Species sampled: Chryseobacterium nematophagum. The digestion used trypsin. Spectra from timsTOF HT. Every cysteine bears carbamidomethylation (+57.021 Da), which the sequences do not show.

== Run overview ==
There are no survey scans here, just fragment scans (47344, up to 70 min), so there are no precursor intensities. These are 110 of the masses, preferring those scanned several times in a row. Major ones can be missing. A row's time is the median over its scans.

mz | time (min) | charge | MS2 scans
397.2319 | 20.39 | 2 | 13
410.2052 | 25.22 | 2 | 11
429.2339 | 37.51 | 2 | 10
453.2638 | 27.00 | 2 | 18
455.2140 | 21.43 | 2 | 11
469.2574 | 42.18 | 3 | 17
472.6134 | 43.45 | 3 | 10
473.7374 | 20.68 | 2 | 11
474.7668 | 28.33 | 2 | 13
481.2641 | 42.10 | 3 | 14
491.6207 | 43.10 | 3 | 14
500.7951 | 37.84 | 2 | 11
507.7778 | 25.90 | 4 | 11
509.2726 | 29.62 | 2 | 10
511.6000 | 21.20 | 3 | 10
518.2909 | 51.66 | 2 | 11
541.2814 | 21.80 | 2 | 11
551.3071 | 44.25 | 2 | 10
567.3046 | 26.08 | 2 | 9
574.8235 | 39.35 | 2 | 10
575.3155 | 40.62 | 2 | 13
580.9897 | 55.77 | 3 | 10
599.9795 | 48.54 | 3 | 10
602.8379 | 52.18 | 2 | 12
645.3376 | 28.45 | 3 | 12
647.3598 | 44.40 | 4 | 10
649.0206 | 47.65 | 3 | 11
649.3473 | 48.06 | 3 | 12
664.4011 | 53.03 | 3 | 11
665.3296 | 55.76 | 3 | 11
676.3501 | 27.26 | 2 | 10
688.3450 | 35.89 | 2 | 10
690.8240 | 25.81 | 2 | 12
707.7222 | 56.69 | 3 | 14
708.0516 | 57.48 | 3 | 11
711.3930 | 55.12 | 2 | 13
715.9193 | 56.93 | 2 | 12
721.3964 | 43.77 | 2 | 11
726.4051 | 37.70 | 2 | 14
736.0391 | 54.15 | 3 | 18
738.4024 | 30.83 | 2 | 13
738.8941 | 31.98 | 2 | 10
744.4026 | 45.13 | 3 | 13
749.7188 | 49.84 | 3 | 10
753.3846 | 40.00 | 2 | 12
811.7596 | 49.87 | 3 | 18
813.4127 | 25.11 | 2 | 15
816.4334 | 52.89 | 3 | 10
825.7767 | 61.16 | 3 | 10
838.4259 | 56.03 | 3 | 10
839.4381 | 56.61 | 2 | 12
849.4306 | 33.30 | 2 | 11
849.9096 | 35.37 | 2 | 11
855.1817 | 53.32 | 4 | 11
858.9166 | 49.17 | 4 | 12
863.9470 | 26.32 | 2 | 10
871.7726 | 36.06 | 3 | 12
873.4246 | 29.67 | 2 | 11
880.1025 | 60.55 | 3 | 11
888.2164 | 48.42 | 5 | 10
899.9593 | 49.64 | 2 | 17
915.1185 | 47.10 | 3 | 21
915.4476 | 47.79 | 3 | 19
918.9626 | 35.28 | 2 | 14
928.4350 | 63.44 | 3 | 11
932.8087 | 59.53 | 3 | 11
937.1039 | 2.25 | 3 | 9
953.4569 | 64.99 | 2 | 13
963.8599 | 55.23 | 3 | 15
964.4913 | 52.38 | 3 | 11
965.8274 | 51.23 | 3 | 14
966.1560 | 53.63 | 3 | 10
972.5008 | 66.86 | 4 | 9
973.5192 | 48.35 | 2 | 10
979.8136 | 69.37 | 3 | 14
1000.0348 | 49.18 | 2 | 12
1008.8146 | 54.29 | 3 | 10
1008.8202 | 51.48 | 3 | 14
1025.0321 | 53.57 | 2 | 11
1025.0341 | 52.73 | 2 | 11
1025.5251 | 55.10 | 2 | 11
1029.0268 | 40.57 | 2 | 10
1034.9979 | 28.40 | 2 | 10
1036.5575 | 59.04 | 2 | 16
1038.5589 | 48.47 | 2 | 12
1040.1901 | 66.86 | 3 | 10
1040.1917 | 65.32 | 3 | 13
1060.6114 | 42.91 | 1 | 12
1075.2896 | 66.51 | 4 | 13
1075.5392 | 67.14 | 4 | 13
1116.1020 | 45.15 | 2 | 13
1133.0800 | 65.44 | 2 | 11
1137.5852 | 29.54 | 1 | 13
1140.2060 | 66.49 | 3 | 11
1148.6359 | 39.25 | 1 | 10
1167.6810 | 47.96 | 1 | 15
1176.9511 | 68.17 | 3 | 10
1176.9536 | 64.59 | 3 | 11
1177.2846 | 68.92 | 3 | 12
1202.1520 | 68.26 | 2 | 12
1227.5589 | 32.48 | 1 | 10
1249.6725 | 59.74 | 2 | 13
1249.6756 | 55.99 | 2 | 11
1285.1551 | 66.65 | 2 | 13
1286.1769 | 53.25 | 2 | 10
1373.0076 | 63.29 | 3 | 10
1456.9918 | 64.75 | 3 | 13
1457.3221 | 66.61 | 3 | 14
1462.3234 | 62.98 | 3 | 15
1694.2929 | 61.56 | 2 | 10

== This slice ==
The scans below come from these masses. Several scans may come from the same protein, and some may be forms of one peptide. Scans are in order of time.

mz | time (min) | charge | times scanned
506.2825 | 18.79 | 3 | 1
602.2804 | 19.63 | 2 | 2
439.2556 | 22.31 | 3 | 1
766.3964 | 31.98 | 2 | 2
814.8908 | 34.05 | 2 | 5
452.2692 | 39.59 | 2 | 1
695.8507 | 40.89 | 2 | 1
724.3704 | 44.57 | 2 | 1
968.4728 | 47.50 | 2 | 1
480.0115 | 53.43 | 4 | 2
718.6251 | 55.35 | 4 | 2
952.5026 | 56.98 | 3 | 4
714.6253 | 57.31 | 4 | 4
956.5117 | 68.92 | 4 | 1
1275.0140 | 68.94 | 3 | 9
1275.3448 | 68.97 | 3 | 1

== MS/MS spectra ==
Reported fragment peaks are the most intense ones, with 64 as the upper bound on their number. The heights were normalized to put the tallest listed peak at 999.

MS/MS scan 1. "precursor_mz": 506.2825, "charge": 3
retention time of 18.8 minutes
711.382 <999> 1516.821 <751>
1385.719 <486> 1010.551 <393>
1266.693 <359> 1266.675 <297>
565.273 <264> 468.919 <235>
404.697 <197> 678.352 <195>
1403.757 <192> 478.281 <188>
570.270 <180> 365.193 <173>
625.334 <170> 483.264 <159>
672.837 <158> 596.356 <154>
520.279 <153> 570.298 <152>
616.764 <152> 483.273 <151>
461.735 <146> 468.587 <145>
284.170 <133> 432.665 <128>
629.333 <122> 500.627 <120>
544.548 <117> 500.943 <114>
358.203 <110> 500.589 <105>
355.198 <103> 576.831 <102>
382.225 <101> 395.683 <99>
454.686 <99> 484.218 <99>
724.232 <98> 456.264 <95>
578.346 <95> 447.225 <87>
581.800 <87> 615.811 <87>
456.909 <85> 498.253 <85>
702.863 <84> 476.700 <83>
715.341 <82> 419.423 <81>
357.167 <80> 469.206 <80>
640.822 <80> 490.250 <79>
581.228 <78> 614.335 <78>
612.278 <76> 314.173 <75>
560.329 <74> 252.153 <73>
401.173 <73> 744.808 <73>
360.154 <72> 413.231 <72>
Putative peptide: IHNIQ(deam)AKN(deam)IAQHK, highly likely
From: a variant or close relative of DUF4403 family protein (D1632_02545, A0A3M7LI18)
Fragment assignments: 284.170 y_2+, 483.264 y_4+, 596.356 y_5+, 711.382 y_6+, 520.279 y_9++, 576.831 y_10++, 1266.675 y_11+, 1403.757 y_12+, 468.587 y_12+++, 365.193 b_3+, 478.281 b_4+, 678.352 b_6+, 625.334 y_11-NH3++, 1516.821 p+, 314.173 internal IQ(deam)A, 468.919 y_12+++ isotope

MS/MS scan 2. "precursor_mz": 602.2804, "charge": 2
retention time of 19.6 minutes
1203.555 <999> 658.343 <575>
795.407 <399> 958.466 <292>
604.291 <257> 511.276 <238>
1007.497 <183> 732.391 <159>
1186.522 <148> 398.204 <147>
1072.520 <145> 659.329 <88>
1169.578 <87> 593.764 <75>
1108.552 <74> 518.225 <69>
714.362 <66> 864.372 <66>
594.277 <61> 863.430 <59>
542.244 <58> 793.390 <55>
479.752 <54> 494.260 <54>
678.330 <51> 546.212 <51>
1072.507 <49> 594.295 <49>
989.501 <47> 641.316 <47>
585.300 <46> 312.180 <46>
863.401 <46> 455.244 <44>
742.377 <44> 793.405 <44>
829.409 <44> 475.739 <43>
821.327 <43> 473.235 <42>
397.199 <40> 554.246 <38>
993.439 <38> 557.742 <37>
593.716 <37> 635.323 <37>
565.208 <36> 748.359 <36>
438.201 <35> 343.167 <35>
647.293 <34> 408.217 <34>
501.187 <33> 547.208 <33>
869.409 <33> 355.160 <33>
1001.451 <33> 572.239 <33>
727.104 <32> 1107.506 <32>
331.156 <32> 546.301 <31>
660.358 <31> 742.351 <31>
Putative peptide: MNYHFQAHR, almost certain
From: DinB family protein (D1632_07630, A0A3M7LAA4)
Fragment assignments: 312.180 y_2+, 511.276 y_4+, 658.343 y_5+, 795.407 y_6+, 398.204 y_6++, 958.466 y_7+, 1072.507 y_8+, 546.212 b_4+, 821.327 b_6+, 641.316 y_5-NH3+, 593.764 p-NH3++, 1203.555 p+

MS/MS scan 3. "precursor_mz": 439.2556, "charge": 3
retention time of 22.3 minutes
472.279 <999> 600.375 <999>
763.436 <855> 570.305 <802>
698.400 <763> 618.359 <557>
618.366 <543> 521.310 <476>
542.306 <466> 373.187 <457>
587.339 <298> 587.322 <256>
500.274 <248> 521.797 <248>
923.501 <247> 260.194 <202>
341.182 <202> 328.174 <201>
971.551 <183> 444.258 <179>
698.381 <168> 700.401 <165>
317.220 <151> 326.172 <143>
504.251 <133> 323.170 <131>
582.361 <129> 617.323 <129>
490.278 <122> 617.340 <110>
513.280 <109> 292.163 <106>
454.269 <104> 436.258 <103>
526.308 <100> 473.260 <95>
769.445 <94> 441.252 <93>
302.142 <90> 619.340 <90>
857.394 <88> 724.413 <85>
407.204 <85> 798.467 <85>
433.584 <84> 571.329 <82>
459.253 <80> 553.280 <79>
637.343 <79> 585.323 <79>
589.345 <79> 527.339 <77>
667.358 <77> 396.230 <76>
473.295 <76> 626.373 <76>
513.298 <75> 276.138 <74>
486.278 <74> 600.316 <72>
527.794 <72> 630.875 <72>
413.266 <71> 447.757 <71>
Putative peptide: GNRLEKPGFAVK, almost certain
From: Glycosylasparaginase (D1632_13275, A0A3M7LC66)
Fragment assignments: 317.220 y_3+, 521.310 y_5+, 618.359 y_6+, 328.174 b_3+, 441.252 b_4+, 570.305 b_5+, 698.400 b_6+, 500.274 b_9++, 585.323 b_11++, 971.551 y_9-NH3+, 486.278 y_9-NH3++, 553.280 b_5-NH3+, 341.182 b_6-NH3++, 413.266 a_4+, 542.306 a_5+, 433.584 p-NH3+++, 276.138 internal GFA, 373.187 internal PGFA, 513.280 internal NRLE

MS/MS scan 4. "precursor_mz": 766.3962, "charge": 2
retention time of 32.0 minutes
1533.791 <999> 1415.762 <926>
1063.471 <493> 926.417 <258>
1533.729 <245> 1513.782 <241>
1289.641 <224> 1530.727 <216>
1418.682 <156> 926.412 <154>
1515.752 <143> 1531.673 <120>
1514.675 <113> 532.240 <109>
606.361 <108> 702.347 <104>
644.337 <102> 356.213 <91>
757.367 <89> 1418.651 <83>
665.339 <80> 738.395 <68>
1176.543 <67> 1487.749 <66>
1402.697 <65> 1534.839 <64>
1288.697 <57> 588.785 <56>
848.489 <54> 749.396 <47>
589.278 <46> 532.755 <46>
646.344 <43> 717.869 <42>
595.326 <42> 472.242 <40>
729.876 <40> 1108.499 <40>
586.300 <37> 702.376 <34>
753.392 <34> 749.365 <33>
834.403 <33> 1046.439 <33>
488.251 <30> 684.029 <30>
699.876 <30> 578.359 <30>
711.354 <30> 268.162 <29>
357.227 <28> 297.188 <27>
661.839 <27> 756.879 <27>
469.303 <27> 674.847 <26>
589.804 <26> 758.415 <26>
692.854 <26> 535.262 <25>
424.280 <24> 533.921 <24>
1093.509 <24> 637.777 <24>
Putative peptide: IEIIHCTGNFTAR, almost certain
From: Protein glutaminase domain-containing protein (D1632_06030, A0A3M7LAZ4)
Fragment assignments: 665.339 y_6+, 926.417 y_8+, 1063.471 y_9+, 532.240 y_9++, 1176.543 y_10+, 588.785 y_10++, 1289.641 y_11+, 1418.682 y_12+, 356.213 b_3+, 469.303 b_4+, 606.361 b_5+, 749.365 y_7-NH3+, 1046.439 y_9-NH3+

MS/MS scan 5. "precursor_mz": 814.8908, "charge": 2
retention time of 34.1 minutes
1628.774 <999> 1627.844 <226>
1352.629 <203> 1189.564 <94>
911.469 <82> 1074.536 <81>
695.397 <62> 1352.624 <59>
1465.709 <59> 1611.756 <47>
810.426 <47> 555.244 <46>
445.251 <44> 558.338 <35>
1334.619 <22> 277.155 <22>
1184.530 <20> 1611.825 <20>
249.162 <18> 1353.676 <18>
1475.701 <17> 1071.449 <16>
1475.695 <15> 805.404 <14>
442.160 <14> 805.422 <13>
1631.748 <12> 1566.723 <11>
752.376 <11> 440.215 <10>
Putative peptide: (ac)-MNYHFQAHRQVR, about even
From: DinB family protein (D1632_07630, A0A3M7LAA4), if the peptide is right
Fragment assignments: 558.338 y_4+, 695.397 y_5+, 1071.449 b_8+

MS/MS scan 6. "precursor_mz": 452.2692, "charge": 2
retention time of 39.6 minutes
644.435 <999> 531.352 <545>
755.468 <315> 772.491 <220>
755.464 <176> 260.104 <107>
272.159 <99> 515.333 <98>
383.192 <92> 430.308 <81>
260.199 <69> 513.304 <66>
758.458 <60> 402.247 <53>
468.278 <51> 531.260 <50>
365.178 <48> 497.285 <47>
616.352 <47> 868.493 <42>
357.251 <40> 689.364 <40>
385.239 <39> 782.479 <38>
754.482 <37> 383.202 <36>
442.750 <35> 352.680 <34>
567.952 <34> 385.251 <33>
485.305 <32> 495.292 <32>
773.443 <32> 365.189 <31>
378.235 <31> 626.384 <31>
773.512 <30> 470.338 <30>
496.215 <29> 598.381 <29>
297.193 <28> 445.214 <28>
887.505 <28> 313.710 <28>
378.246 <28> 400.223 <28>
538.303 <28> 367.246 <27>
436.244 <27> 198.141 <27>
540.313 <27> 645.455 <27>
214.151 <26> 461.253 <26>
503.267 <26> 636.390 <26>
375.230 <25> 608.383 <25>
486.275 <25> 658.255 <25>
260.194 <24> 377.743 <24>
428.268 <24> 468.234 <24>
Putative peptide: MQITGLLK, almost certain
From: Uncharacterized protein (D1632_12225, A0A3M7L8N8)
Fragment assignments: 260.199 y_2+, 430.308 y_4+, 531.352 y_5+, 644.435 y_6+, 772.491 y_7+, 260.104 b_2+, 531.260 b_5+, 313.710 y_6-H2O++, 754.482 y_7-H2O+, 755.468 y_7-NH3+, 377.743 y_7-H2O++, 378.235 y_7-NH3++, 503.267 a_5+, 272.159 internal ITG

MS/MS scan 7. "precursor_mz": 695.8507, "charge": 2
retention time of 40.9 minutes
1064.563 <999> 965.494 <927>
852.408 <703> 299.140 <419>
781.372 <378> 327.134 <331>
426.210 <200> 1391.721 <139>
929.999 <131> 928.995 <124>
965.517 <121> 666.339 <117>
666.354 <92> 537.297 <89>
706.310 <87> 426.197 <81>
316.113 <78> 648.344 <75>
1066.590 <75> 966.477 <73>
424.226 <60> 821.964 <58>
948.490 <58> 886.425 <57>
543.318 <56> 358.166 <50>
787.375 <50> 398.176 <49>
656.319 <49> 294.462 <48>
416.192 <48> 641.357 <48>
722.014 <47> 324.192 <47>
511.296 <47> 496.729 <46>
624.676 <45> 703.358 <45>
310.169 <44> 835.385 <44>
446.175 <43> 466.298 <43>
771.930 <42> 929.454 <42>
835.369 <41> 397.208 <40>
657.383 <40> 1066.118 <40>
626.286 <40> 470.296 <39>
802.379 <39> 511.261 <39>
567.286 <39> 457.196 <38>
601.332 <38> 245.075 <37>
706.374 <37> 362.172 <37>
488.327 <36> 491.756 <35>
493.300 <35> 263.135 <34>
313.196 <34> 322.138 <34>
Putative peptide: YYVLADELNYK, almost certain
From: Cupin domain-containing protein (D1632_17880, A0A3M7L9N0)
Fragment assignments: 537.297 y_4+, 666.339 y_5+, 781.372 y_6+, 852.408 y_7+, 965.494 y_8+, 1064.563 y_9+, 327.134 b_2+, 426.197 b_3+, 835.385 y_7-NH3+, 299.140 a_2+, 245.075 internal DE, 316.113 internal ADE

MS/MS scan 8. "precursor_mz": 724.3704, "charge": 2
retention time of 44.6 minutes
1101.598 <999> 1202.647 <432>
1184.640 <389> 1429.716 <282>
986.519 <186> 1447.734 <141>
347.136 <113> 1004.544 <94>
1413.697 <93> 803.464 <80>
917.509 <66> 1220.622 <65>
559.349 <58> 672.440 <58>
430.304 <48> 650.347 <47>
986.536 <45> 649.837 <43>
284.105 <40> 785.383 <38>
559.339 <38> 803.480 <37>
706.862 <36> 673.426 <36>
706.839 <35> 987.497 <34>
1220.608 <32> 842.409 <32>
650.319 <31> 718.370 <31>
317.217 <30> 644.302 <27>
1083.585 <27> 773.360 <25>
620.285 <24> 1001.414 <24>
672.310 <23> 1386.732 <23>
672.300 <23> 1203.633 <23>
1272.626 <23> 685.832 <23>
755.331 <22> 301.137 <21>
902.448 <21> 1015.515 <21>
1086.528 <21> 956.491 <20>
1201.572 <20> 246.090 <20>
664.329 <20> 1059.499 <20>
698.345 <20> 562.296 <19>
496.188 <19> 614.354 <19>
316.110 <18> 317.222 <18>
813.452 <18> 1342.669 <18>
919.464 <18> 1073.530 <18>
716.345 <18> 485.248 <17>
Putative peptide: MNTPSNMLELGIK, almost certain
From: Thioredoxin family protein (D1632_16400, A0A3M7L736)
Fragment assignments: 317.217 y_3+, 430.304 y_4+, 559.349 y_5+, 672.440 y_6+, 803.464 y_7+, 917.509 y_8+, 1004.544 y_9+, 1101.598 y_10+, 1202.647 y_11+, 246.090 b_2+, 347.136 b_3+, 986.536 y_9-H2O+, 1083.585 y_10-H2O+, 1184.640 y_11-H2O+, 649.837 y_12-H2O++, 1001.414 b_9-NH3+, 1447.734 p+, 672.300 internal PSNMLE

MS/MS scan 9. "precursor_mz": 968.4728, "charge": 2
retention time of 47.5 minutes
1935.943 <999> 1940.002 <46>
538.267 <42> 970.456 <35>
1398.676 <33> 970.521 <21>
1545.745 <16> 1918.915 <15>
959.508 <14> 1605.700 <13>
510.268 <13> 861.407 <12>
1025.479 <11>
Putative peptide: KFDFPYLYDESQ(deam)AIAK, more likely than not
From: Thioredoxin family protein (D1632_16400, A0A3M7L736), if the peptide is right
Fragment assignments: 1025.479 y_9+, 1398.676 y_12+, 1545.745 y_13+, 538.267 b_4+, 1605.700 b_13+, 510.268 a_4+, 1935.943 p+

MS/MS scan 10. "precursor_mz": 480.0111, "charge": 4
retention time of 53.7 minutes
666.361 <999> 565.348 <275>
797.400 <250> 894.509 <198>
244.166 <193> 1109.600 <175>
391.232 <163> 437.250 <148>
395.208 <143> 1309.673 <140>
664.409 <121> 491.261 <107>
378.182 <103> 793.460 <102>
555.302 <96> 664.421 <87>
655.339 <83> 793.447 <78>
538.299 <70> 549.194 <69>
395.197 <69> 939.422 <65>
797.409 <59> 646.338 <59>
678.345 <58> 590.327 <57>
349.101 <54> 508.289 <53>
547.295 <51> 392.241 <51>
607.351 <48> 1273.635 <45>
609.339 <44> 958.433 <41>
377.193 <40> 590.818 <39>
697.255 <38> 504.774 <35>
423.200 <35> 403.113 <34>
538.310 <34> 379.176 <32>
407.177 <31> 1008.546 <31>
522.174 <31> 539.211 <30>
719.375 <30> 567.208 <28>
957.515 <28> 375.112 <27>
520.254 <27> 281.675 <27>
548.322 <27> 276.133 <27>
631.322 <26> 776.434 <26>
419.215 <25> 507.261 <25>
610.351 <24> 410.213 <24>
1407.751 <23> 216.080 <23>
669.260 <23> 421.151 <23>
Putative peptide: no reliable match
Seems to contain ions of: KEHLVEATNTEVKVYR, 4+, precursor 479.76. Ions: 437.250 y_3+, 508.289 b_4+, 565.348 y_4+, 664.409 y_5+, 793.460 y_6+, 894.509 y_7+, 1008.546 y_8+, 1109.600 y_9+, 1309.673 y_11+

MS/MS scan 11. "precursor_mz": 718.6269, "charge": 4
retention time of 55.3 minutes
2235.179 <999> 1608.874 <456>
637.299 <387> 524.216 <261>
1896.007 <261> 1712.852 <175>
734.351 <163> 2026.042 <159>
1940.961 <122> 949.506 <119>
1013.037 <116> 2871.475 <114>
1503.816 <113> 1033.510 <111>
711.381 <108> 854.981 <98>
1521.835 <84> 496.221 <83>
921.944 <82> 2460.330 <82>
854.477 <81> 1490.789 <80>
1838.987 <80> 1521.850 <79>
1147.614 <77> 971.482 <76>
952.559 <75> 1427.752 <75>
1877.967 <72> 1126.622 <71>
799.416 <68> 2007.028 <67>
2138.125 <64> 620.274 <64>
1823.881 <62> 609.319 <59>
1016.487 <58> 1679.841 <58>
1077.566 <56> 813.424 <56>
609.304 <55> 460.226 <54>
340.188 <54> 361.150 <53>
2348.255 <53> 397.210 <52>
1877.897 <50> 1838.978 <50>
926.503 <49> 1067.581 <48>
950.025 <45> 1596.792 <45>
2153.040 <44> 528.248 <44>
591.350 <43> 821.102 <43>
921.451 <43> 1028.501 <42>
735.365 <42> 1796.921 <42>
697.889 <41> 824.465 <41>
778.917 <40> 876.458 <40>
Putative peptide: M(ox)VNYIPIEGMVSQNVLN(deam)KIHNIQ(deam)AK, about even; or M(ox)VNYIPIEGMVSQNVLN(deam)KIHN(deam)IQAK, about even
From: a variant or close relative of DUF4403 family protein (D1632_02545, A0A3M7LI18)
Fragment assignments (best match): 711.381 y_6+, 824.465 y_7+, 952.559 y_8+, 1067.581 y_9+, 1521.835 y_13+, 1608.874 y_14+, 854.477 y_15++, 1838.978 y_16+, 1896.007 y_17+, 1013.037 y_18++, 2138.125 y_19+, 2235.179 y_20+, 2348.255 y_21+, 361.150 b_3+, 524.216 b_4+, 637.299 b_5+, 734.351 b_6+, 1033.510 b_9+, 1877.967 y_17-H2O+, 2007.028 y_18-H2O+, 620.274 b_5-NH3+, 1016.487 b_9-NH3+, 496.221 a_4+, 609.304 a_5+, 2871.475 p+, 340.188 internal PIE, 397.210 internal PIEG, 528.248 internal PIEGM, 854.981 y_15++ isotope

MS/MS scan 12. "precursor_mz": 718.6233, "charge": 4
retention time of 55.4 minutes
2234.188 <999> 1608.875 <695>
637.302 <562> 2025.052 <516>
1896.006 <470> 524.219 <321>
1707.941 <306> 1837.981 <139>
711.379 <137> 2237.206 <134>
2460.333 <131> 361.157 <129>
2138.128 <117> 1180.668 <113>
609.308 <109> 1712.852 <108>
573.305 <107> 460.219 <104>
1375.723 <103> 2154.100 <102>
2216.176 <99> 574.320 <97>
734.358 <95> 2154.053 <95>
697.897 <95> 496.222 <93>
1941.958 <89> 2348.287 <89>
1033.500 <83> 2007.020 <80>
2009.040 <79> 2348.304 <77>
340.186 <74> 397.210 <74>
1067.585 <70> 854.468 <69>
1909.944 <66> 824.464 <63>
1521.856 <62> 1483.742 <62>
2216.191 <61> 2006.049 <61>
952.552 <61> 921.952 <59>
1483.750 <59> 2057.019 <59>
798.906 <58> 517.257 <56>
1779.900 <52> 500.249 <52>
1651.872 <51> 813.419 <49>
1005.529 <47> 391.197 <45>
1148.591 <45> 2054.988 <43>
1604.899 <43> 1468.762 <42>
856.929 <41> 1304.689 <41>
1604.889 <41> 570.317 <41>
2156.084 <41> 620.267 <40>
Putative peptide: M(ox)VNYIPIEGMVSQNVLN(deam)KIHNIQ(deam)AK, about even; or M(ox)VNYIPIEGMVSQNVLN(deam)KIHN(deam)IQAK, about even
From: a variant or close relative of DUF4403 family protein (D1632_02545, A0A3M7LI18)
Fragment assignments (best match): 574.320 y_5+, 711.379 y_6+, 824.464 y_7+, 952.552 y_8+, 1067.585 y_9+, 1180.668 y_10+, 1521.856 y_13+, 1608.875 y_14+, 1707.941 y_15+, 854.468 y_15++, 1896.006 y_17+, 2025.052 y_18+, 2138.128 y_19+, 2348.287 y_21+, 361.157 b_3+, 524.219 b_4+, 637.302 b_5+, 734.358 b_6+, 1033.500 b_9+, 2007.020 y_18-H2O+, 1304.689 y_23-NH3++, 460.219 b_4-CH4SO+, 573.305 b_5-CH4SO+, 496.222 a_4+, 609.308 a_5+, 340.186 internal PIE, 391.197 internal NYI, 397.210 internal PIEG

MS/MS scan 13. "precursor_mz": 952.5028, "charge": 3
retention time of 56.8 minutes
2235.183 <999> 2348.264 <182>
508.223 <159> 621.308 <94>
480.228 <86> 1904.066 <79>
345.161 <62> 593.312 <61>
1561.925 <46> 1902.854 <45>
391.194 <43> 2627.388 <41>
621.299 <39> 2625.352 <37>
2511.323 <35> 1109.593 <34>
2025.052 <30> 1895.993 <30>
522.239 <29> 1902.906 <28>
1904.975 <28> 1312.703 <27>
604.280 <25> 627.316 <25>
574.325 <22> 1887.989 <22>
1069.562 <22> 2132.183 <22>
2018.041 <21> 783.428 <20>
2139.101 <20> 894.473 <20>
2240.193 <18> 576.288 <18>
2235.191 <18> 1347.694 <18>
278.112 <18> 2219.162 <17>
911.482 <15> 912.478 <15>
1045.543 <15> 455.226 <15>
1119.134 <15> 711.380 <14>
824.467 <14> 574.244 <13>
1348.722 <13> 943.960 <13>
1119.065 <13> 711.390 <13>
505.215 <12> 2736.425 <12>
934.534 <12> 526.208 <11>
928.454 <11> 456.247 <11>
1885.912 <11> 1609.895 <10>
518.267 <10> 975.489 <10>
Putative peptide: MVNYIPIEGMVSQ(deam)NVLNKIHNIQ(deam)AK, less likely; or MVNYIPIEGMVSQNVLN(deam)KIHNIQ(deam)AK, less likely; or MVNYIPIEGMVSQ(deam)NVLNKIHN(deam)IQAK, less likely; or MVNYIPIEGMVSQN(deam)VLNKIHNIQ(deam)AK, less likely
From: a variant or close relative of DUF4403 family protein (D1632_02545, A0A3M7LI18), if the peptide is right
Fragment assignments (best match): 574.325 y_5+, 711.380 y_6+, 824.467 y_7+, 1895.993 y_17+, 2025.052 y_18+, 1069.562 y_19++, 2235.183 y_20+, 2348.264 y_21+, 2511.323 y_22+, 2625.352 y_23+, 345.161 b_3+, 508.223 b_4+, 621.308 b_5+, 911.482 y_16-NH3++, 1109.593 y_20-NH3++, 604.280 b_5-NH3+, 1885.912 b_17-H2O+, 480.228 a_4+, 593.312 a_5+, 278.112 internal NY, 456.247 internal Q(deam)NVL, 627.316 internal PIEGMV

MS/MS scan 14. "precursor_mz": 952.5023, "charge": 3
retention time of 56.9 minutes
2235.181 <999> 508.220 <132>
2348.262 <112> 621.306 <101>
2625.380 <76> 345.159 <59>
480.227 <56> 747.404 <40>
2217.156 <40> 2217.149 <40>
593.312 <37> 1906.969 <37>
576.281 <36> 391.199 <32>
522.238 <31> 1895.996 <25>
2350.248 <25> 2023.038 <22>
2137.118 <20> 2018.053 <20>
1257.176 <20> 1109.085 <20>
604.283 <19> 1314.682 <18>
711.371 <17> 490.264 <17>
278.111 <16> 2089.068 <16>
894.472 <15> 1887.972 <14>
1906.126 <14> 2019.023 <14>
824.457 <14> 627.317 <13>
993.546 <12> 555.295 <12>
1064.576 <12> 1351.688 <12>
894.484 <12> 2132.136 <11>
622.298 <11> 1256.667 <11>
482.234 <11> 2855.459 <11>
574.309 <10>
Putative peptide: MVNYIPIEGMVSQ(deam)NVLNKIHNIQ(deam)AK, less likely; or MVNYIPIEGMVSQ(deam)NVLNKIHN(deam)IQAK, less likely; or MVNYIPIEGMVSQN(deam)VLNKIHNIQ(deam)AK, less likely; or MVNYIPIEGMVSQNVLN(deam)KIHNIQ(deam)AK, less likely
From: a variant or close relative of DUF4403 family protein (D1632_02545, A0A3M7LI18), if the peptide is right
Fragment assignments (best match): 574.309 y_5+, 711.371 y_6+, 824.457 y_7+, 1895.996 y_17+, 2235.181 y_20+, 2348.262 y_21+, 2625.380 y_23+, 345.159 b_3+, 508.220 b_4+, 621.306 b_5+, 2217.156 y_20-H2O+, 1109.085 y_20-H2O++, 604.283 b_5-NH3+, 480.227 a_4+, 593.312 a_5+, 2855.459 p+, 278.111 internal NY, 391.199 internal NYI, 490.264 internal VNYI, 627.317 internal PIEGMV

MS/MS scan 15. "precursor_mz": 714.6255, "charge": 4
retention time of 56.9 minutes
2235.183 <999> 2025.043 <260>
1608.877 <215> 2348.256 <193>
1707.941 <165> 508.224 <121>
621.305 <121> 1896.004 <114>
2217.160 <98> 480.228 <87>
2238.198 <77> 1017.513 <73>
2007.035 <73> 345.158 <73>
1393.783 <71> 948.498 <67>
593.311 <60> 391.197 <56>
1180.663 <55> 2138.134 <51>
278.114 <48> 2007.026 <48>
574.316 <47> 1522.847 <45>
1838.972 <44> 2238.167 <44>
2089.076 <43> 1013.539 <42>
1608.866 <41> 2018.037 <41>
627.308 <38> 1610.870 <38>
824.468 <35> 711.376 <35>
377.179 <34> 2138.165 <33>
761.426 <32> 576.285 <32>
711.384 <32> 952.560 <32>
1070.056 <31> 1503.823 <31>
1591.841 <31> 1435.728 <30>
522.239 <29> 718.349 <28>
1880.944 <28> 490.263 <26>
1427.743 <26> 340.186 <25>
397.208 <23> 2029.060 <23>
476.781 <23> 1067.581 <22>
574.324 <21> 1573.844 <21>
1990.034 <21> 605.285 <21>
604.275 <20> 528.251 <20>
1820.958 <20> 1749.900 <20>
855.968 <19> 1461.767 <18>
Putative peptide: MVNYIPIEGMVSQNVLN(deam)KIHNIQ(deam)AK, about even; or MVNYIPIEGMVSQNVLN(deam)KIHN(deam)IQAK, about even
From: a variant or close relative of DUF4403 family protein (D1632_02545, A0A3M7LI18)
Fragment assignments (best match): 574.316 y_5+, 711.376 y_6+, 824.468 y_7+, 952.560 y_8+, 476.781 y_8++, 1067.581 y_9+, 1180.663 y_10+, 1393.783 y_12+, 761.426 y_13++, 1608.866 y_14+, 1707.941 y_15+, 1838.972 y_16+, 1896.004 y_17+, 948.498 y_17++, 2025.043 y_18+, 2138.134 y_19+, 2235.183 y_20+, 2348.256 y_21+, 345.158 b_3+, 508.224 b_4+, 621.305 b_5+, 718.349 b_6+, 1017.513 b_9+, 1591.841 y_14-NH3+, 1820.958 y_16-H2O+, 2007.035 y_18-H2O+, 2217.160 y_20-H2O+, 604.275 b_5-NH3+, 480.228 a_4+, 593.311 a_5+, 278.114 internal NY, 340.186 internal PIE, 377.179 internal VNY, 391.197 internal NYI, 397.208 internal PIEG, 490.263 internal VNYI, 528.251 internal PIEGM

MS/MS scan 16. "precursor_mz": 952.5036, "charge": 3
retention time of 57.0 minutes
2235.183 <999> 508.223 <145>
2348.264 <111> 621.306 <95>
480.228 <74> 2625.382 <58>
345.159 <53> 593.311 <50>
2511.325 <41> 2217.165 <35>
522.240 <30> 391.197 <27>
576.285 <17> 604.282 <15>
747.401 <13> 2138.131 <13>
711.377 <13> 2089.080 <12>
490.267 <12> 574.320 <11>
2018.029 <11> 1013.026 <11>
Putative peptide: MVNYIPIEGMVSQ(deam)NVLNKIHNIQ(deam)AK, less likely; or MVNYIPIEGMVSQN(deam)VLNKIHNIQ(deam)AK, less likely; or MVNYIPIEGMVSQ(deam)NVLNKIHN(deam)IQAK, less likely; or MVNYIPIEGMVSQNVLN(deam)KIHNIQ(deam)AK, less likely
From: a variant or close relative of DUF4403 family protein (D1632_02545, A0A3M7LI18), if the peptide is right
Fragment assignments (best match): 574.320 y_5+, 711.377 y_6+, 1013.026 y_18++, 2138.131 y_19+, 2235.183 y_20+, 2348.264 y_21+, 2511.325 y_22+, 2625.382 y_23+, 345.159 b_3+, 508.223 b_4+, 621.306 b_5+, 2217.165 y_20-H2O+, 604.282 b_5-NH3+, 480.228 a_4+, 593.311 a_5+, 391.197 internal NYI, 490.267 internal VNYI

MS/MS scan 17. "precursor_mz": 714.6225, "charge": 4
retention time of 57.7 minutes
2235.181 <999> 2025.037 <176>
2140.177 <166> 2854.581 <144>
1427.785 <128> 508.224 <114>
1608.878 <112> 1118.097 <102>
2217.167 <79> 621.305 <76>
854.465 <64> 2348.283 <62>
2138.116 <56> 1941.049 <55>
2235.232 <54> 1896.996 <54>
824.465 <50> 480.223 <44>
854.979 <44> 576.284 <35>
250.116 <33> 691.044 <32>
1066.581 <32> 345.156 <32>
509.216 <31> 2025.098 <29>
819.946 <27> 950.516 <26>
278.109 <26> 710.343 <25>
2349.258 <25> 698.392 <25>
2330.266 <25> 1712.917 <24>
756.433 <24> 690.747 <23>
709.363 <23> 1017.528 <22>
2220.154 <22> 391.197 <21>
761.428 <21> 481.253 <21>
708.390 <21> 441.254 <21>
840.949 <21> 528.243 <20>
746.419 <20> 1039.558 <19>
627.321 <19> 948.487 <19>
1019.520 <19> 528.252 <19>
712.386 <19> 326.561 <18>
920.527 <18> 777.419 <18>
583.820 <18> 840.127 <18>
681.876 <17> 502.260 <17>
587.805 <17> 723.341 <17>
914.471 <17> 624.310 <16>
Putative peptide: MVNYIPIEGMVSQ(deam)NVLNKIHNIQ(deam)AK, less likely; or MVNYIPIEGMVSQ(deam)NVLNKIHN(deam)IQAK, less likely; or MVNYIPIEGMVSQN(deam)VLNKIHNIQ(deam)AK, less likely; or MVNYIPIEGMVSQN(deam)VLNKIHN(deam)IQAK, less likely
From: a variant or close relative of DUF4403 family protein (D1632_02545, A0A3M7LI18), if the peptide is right
Fragment assignments (best match): 824.465 y_7+, 1066.581 y_9+, 761.428 y_13++, 1608.878 y_14+, 854.465 y_15++, 948.487 y_17++, 2025.037 y_18+, 2138.116 y_19+, 2235.181 y_20+, 1118.097 y_20++, 2348.283 y_21+, 345.156 b_3+, 508.224 b_4+, 621.305 b_5+, 2217.167 y_20-H2O+, 2330.266 y_21-H2O+, 391.197 internal NYI, 627.321 internal PIEGMV

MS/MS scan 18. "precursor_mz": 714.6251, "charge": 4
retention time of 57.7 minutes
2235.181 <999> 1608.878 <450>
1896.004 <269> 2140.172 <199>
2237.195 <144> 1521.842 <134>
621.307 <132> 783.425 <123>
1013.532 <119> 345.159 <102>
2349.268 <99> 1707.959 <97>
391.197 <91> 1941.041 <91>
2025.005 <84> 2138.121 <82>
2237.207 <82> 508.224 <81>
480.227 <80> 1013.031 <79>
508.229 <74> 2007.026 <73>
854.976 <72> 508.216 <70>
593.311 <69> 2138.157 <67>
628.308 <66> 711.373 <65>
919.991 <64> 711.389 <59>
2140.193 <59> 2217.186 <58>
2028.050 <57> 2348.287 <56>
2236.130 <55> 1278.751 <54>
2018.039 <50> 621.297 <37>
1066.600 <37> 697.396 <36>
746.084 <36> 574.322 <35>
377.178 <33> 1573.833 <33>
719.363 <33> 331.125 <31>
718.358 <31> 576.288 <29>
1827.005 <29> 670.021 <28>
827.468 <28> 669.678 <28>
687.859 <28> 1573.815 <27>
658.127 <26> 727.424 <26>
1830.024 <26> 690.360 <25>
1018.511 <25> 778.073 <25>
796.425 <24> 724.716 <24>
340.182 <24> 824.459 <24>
Putative peptide: MVNYIPIEGMVSQN(deam)VLNKIHNIQ(deam)AK, about even; or MVNYIPIEGMVSQN(deam)VLNKIHN(deam)IQAK, less likely; or MVNYIPIEGMVSQ(deam)NVLNKIHNIQ(deam)AK, less likely; or MVNYIPIEGMVSQ(deam)NVLNKIHN(deam)IQAK, less likely
From: a variant or close relative of DUF4403 family protein (D1632_02545, A0A3M7LI18)
Fragment assignments (best match): 574.322 y_5+, 711.373 y_6+, 824.459 y_7+, 1066.600 y_9+, 1278.751 y_11+, 697.396 y_12++, 1521.842 y_13+, 1608.878 y_14+, 1707.959 y_15+, 919.991 y_16++, 1896.004 y_17+, 1013.031 y_18++, 2138.121 y_19+, 2235.181 y_20+, 2348.287 y_21+, 783.425 y_21+++, 345.159 b_3+, 508.224 b_4+, 621.307 b_5+, 718.358 b_6+, 796.425 y_14-NH3++, 2007.026 y_18-H2O+, 2217.186 y_20-H2O+, 480.227 a_4+, 593.311 a_5+, 690.360 a_6+, 331.125 internal SQN(deam), 391.197 internal NYI, 1013.532 y_18++ isotope

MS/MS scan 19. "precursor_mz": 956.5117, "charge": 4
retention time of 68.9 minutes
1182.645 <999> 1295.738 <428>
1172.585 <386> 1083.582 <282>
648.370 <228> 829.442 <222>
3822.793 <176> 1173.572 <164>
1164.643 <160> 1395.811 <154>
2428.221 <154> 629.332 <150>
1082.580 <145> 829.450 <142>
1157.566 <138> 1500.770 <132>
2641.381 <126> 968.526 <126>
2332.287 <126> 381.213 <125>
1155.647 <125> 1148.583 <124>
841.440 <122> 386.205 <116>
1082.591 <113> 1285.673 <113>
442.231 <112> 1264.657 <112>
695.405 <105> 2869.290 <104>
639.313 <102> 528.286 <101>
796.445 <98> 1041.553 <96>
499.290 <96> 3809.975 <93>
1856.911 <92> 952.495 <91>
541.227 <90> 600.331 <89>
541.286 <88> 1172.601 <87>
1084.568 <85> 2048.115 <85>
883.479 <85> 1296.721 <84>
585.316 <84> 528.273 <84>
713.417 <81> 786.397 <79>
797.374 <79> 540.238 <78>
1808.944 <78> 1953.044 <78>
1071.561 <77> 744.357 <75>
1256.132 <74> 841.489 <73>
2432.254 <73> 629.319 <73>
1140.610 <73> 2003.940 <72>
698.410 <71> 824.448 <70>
Putative peptide: TIGNITLQQNVIVLNDQ(deam)SIASVSQITNQSLTFAYK, about even; or TIGNITLQQNVIVLN(deam)DQSIASVSQITNQSLTFAYK, about even
From: DUF4403 family protein (D1632_02545, A0A3M7LI18)
Fragment assignments (best match): 381.213 y_3+, 528.286 y_4+, 629.332 y_5+, 829.442 y_7+, 1071.561 y_9+, 1172.601 y_10+, 1285.673 y_11+, 1500.770 y_13+, 1264.657 y_23++, 2641.381 y_24+, 386.205 b_4+, 499.290 b_5+, 600.331 b_6+, 713.417 b_7+, 841.489 b_8+, 1083.582 b_10+, 1182.645 b_11+, 1295.738 b_12+, 1953.044 b_18+, 1256.132 y_23-NH3++, 695.405 b_7-H2O+, 824.448 b_8-NH3+, 952.495 b_9-NH3+, 1164.643 b_11-H2O+, 2048.115 b_19-H2O+, 442.231 internal VLND

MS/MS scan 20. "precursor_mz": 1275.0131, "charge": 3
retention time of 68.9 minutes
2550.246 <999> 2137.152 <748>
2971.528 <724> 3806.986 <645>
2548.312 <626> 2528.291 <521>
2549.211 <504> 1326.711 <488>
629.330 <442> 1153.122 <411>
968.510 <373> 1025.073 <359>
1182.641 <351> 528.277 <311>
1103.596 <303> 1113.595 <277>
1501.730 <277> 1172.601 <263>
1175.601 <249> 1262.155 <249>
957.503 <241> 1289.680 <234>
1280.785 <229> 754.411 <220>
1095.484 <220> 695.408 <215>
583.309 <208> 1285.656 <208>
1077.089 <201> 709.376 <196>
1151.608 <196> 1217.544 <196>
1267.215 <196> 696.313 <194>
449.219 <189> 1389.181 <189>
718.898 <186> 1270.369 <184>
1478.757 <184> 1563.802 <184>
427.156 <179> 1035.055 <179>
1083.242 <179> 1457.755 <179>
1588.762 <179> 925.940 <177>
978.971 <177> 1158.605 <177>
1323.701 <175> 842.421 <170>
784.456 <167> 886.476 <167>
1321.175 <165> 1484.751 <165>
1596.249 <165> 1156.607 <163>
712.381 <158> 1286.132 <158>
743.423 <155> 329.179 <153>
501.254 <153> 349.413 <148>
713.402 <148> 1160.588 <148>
Putative peptide: TIGNITLQQNVIVLNDQSIASVSQ(deam)ITNQSLTFAYK, about even
From: DUF4403 family protein (D1632_02545, A0A3M7LI18), if the peptide is right
Fragment assignments: 528.277 y_4+, 629.330 y_5+, 957.503 y_8+, 1172.601 y_10+, 1285.656 y_11+, 1501.730 y_13+, 2528.291 y_23+, 1321.175 y_24++, 713.402 b_7+, 1182.641 b_11+, 1484.751 y_13-NH3+, 583.309 b_6-NH3+, 695.408 b_7-H2O+

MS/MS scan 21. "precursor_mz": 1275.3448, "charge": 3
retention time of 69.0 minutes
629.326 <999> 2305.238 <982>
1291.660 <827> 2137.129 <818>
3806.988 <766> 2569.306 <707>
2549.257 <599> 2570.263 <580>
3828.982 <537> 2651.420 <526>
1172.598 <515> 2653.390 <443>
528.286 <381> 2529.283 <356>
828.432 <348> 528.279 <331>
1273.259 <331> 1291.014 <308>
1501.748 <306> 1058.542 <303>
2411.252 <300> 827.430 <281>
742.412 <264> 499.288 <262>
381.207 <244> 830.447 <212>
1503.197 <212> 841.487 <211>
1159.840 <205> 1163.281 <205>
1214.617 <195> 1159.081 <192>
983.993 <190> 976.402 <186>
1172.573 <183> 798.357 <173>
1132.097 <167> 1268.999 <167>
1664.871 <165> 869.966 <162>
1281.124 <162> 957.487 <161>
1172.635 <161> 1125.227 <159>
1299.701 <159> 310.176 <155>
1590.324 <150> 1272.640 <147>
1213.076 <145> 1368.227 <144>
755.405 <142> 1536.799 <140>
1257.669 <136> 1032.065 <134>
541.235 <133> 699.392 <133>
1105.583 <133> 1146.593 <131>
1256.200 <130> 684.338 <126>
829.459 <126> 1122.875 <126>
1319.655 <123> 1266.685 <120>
Putative peptide: TIGNITLQQNVIVLNDQ(deam)SIASVSQ(deam)ITNQSLTFAYK, less likely; or TIGNITLQQN(deam)VIVLNDQSIASVSQITNQSLTFAYK as its M+1 isotope, less likely; or TIGNITLQQNVIVLN(deam)DQSIASVSQ(deam)ITNQSLTFAYK, less likely; or TIGNITLQQ(deam)NVIVLNDQSIASVSQ(deam)ITNQSLTFAYK, less likely
From: DUF4403 family protein (D1632_02545, A0A3M7LI18), if the peptide is right
Fragment assignments (best match): 310.176 y_2+, 381.207 y_3+, 528.279 y_4+, 629.326 y_5+, 742.412 y_6+, 829.459 y_7+, 957.487 y_8+, 1172.598 y_10+, 1501.748 y_13+, 1159.081 y_21++, 2529.283 y_23+, 499.288 b_5+, 841.487 b_8+, 2137.129 b_20+, 2305.238 b_22-H2O+

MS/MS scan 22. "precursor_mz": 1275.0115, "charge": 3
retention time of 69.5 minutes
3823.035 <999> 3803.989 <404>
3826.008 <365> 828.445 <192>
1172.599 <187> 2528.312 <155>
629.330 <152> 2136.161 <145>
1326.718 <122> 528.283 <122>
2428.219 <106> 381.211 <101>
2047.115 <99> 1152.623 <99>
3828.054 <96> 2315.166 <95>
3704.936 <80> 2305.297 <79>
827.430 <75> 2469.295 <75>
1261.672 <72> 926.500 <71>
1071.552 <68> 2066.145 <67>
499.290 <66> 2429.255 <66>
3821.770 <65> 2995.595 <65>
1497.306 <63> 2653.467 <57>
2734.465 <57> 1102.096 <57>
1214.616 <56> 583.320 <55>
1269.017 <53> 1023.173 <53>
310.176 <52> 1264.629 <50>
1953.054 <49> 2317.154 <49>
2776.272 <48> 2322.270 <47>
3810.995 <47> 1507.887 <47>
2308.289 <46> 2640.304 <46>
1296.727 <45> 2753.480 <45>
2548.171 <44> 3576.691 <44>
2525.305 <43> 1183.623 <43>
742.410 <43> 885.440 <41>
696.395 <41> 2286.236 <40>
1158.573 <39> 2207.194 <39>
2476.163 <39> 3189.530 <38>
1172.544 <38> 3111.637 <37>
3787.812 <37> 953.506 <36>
Putative peptide: TIGNITLQQ(deam)NVIVLNDQSIASVSQITNQSLTFAYK, less likely; or TIGNITLQ(deam)QNVIVLNDQSIASVSQITNQSLTFAYK, less likely; or TIGN(deam)ITLQQNVIVLNDQSIASVSQITNQSLTFAYK, less likely; or TIGNITLQQN(deam)VIVLNDQSIASVSQITNQSLTFAYK, less likely
From: DUF4403 family protein (D1632_02545, A0A3M7LI18), if the peptide is right
Fragment assignments (best match): 310.176 y_2+, 381.211 y_3+, 528.283 y_4+, 629.330 y_5+, 742.410 y_6+, 1071.552 y_9+, 1172.599 y_10+, 2315.166 y_21+, 2428.219 y_22+, 1214.616 y_22++, 499.290 b_5+, 1183.623 b_11+, 1296.727 b_12+, 1953.054 b_18+, 2066.145 b_19+, 3704.936 y_34-NH3+, 583.320 b_6-NH3+, 696.395 b_7-NH3+, 953.506 b_9-NH3+, 2207.194 b_21-NH3+, 2734.465 b_26-H2O+, 1269.017 p-H2O+++, 3823.035 p+

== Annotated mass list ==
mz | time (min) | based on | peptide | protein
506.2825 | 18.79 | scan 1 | IHNIQ(deam)AKN(deam)IAQHK | a variant or close relative of DUF4403 family protein (A0A3M7LI18)
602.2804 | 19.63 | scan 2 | MNYHFQAHR | DinB family protein (A0A3M7LAA4)
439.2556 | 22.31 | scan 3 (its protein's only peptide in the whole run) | GNRLEKPGFAVK | Glycosylasparaginase (A0A3M7LC66) (rests on one peptide)
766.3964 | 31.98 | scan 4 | IEIIHCTGNFTAR | Protein glutaminase domain-containing protein (A0A3M7LAZ4)
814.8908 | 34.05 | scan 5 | (ac)-MNYHFQAHRQVR (only a guess) | DinB family protein (A0A3M7LAA4), if the peptide is right
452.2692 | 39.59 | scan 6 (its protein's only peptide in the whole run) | MQITGLLK | Uncharacterized protein (A0A3M7L8N8) (rests on one peptide)
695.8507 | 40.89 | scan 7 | YYVLADELNYK | Cupin domain-containing protein (A0A3M7L9N0)
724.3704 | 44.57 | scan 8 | MNTPSNMLELGIK | Thioredoxin family protein (A0A3M7L736)
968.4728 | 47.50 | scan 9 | KFDFPYLYDESQ(deam)AIAK (uncertain) | Thioredoxin family protein (A0A3M7L736), if the peptide is right
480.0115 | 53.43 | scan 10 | unknown | -
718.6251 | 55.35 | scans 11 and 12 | M(ox)VNYIPIEGMVSQNVLN(deam)KIHNIQ(deam)AK (site uncertain) | a variant or close relative of DUF4403 family protein (A0A3M7LI18)
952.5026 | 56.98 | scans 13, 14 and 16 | MVNYIPIEGMVSQ(deam)NVLNKIHNIQ(deam)AK (only a guess) | a variant or close relative of DUF4403 family protein (A0A3M7LI18), if the peptide is right
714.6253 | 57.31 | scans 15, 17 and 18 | MVNYIPIEGMVSQNVLN(deam)KIHNIQ(deam)AK (site uncertain) | a variant or close relative of DUF4403 family protein (A0A3M7LI18)
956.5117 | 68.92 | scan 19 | TIGNITLQQNVIVLNDQ(deam)SIASVSQITNQSLTFAYK (site uncertain) | DUF4403 family protein (A0A3M7LI18)
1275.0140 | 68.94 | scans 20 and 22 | TIGNITLQQNVIVLNDQSIASVSQ(deam)ITNQSLTFAYK (uncertain) | DUF4403 family protein (A0A3M7LI18), if the peptide is right
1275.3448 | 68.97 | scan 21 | TIGNITLQQNVIVLNDQ(deam)SIASVSQ(deam)ITNQSLTFAYK (only a guess) | DUF4403 family protein (A0A3M7LI18), if the peptide is right

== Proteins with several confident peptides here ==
- Scans 1, 11, 12, 15, 18 and 19: 3 peptides of DUF4403 family protein (D1632_02545, A0A3M7LI18) or of its close relatives. Scans 13, 14, 16, 17, 20, 21 and 22 may belong here too.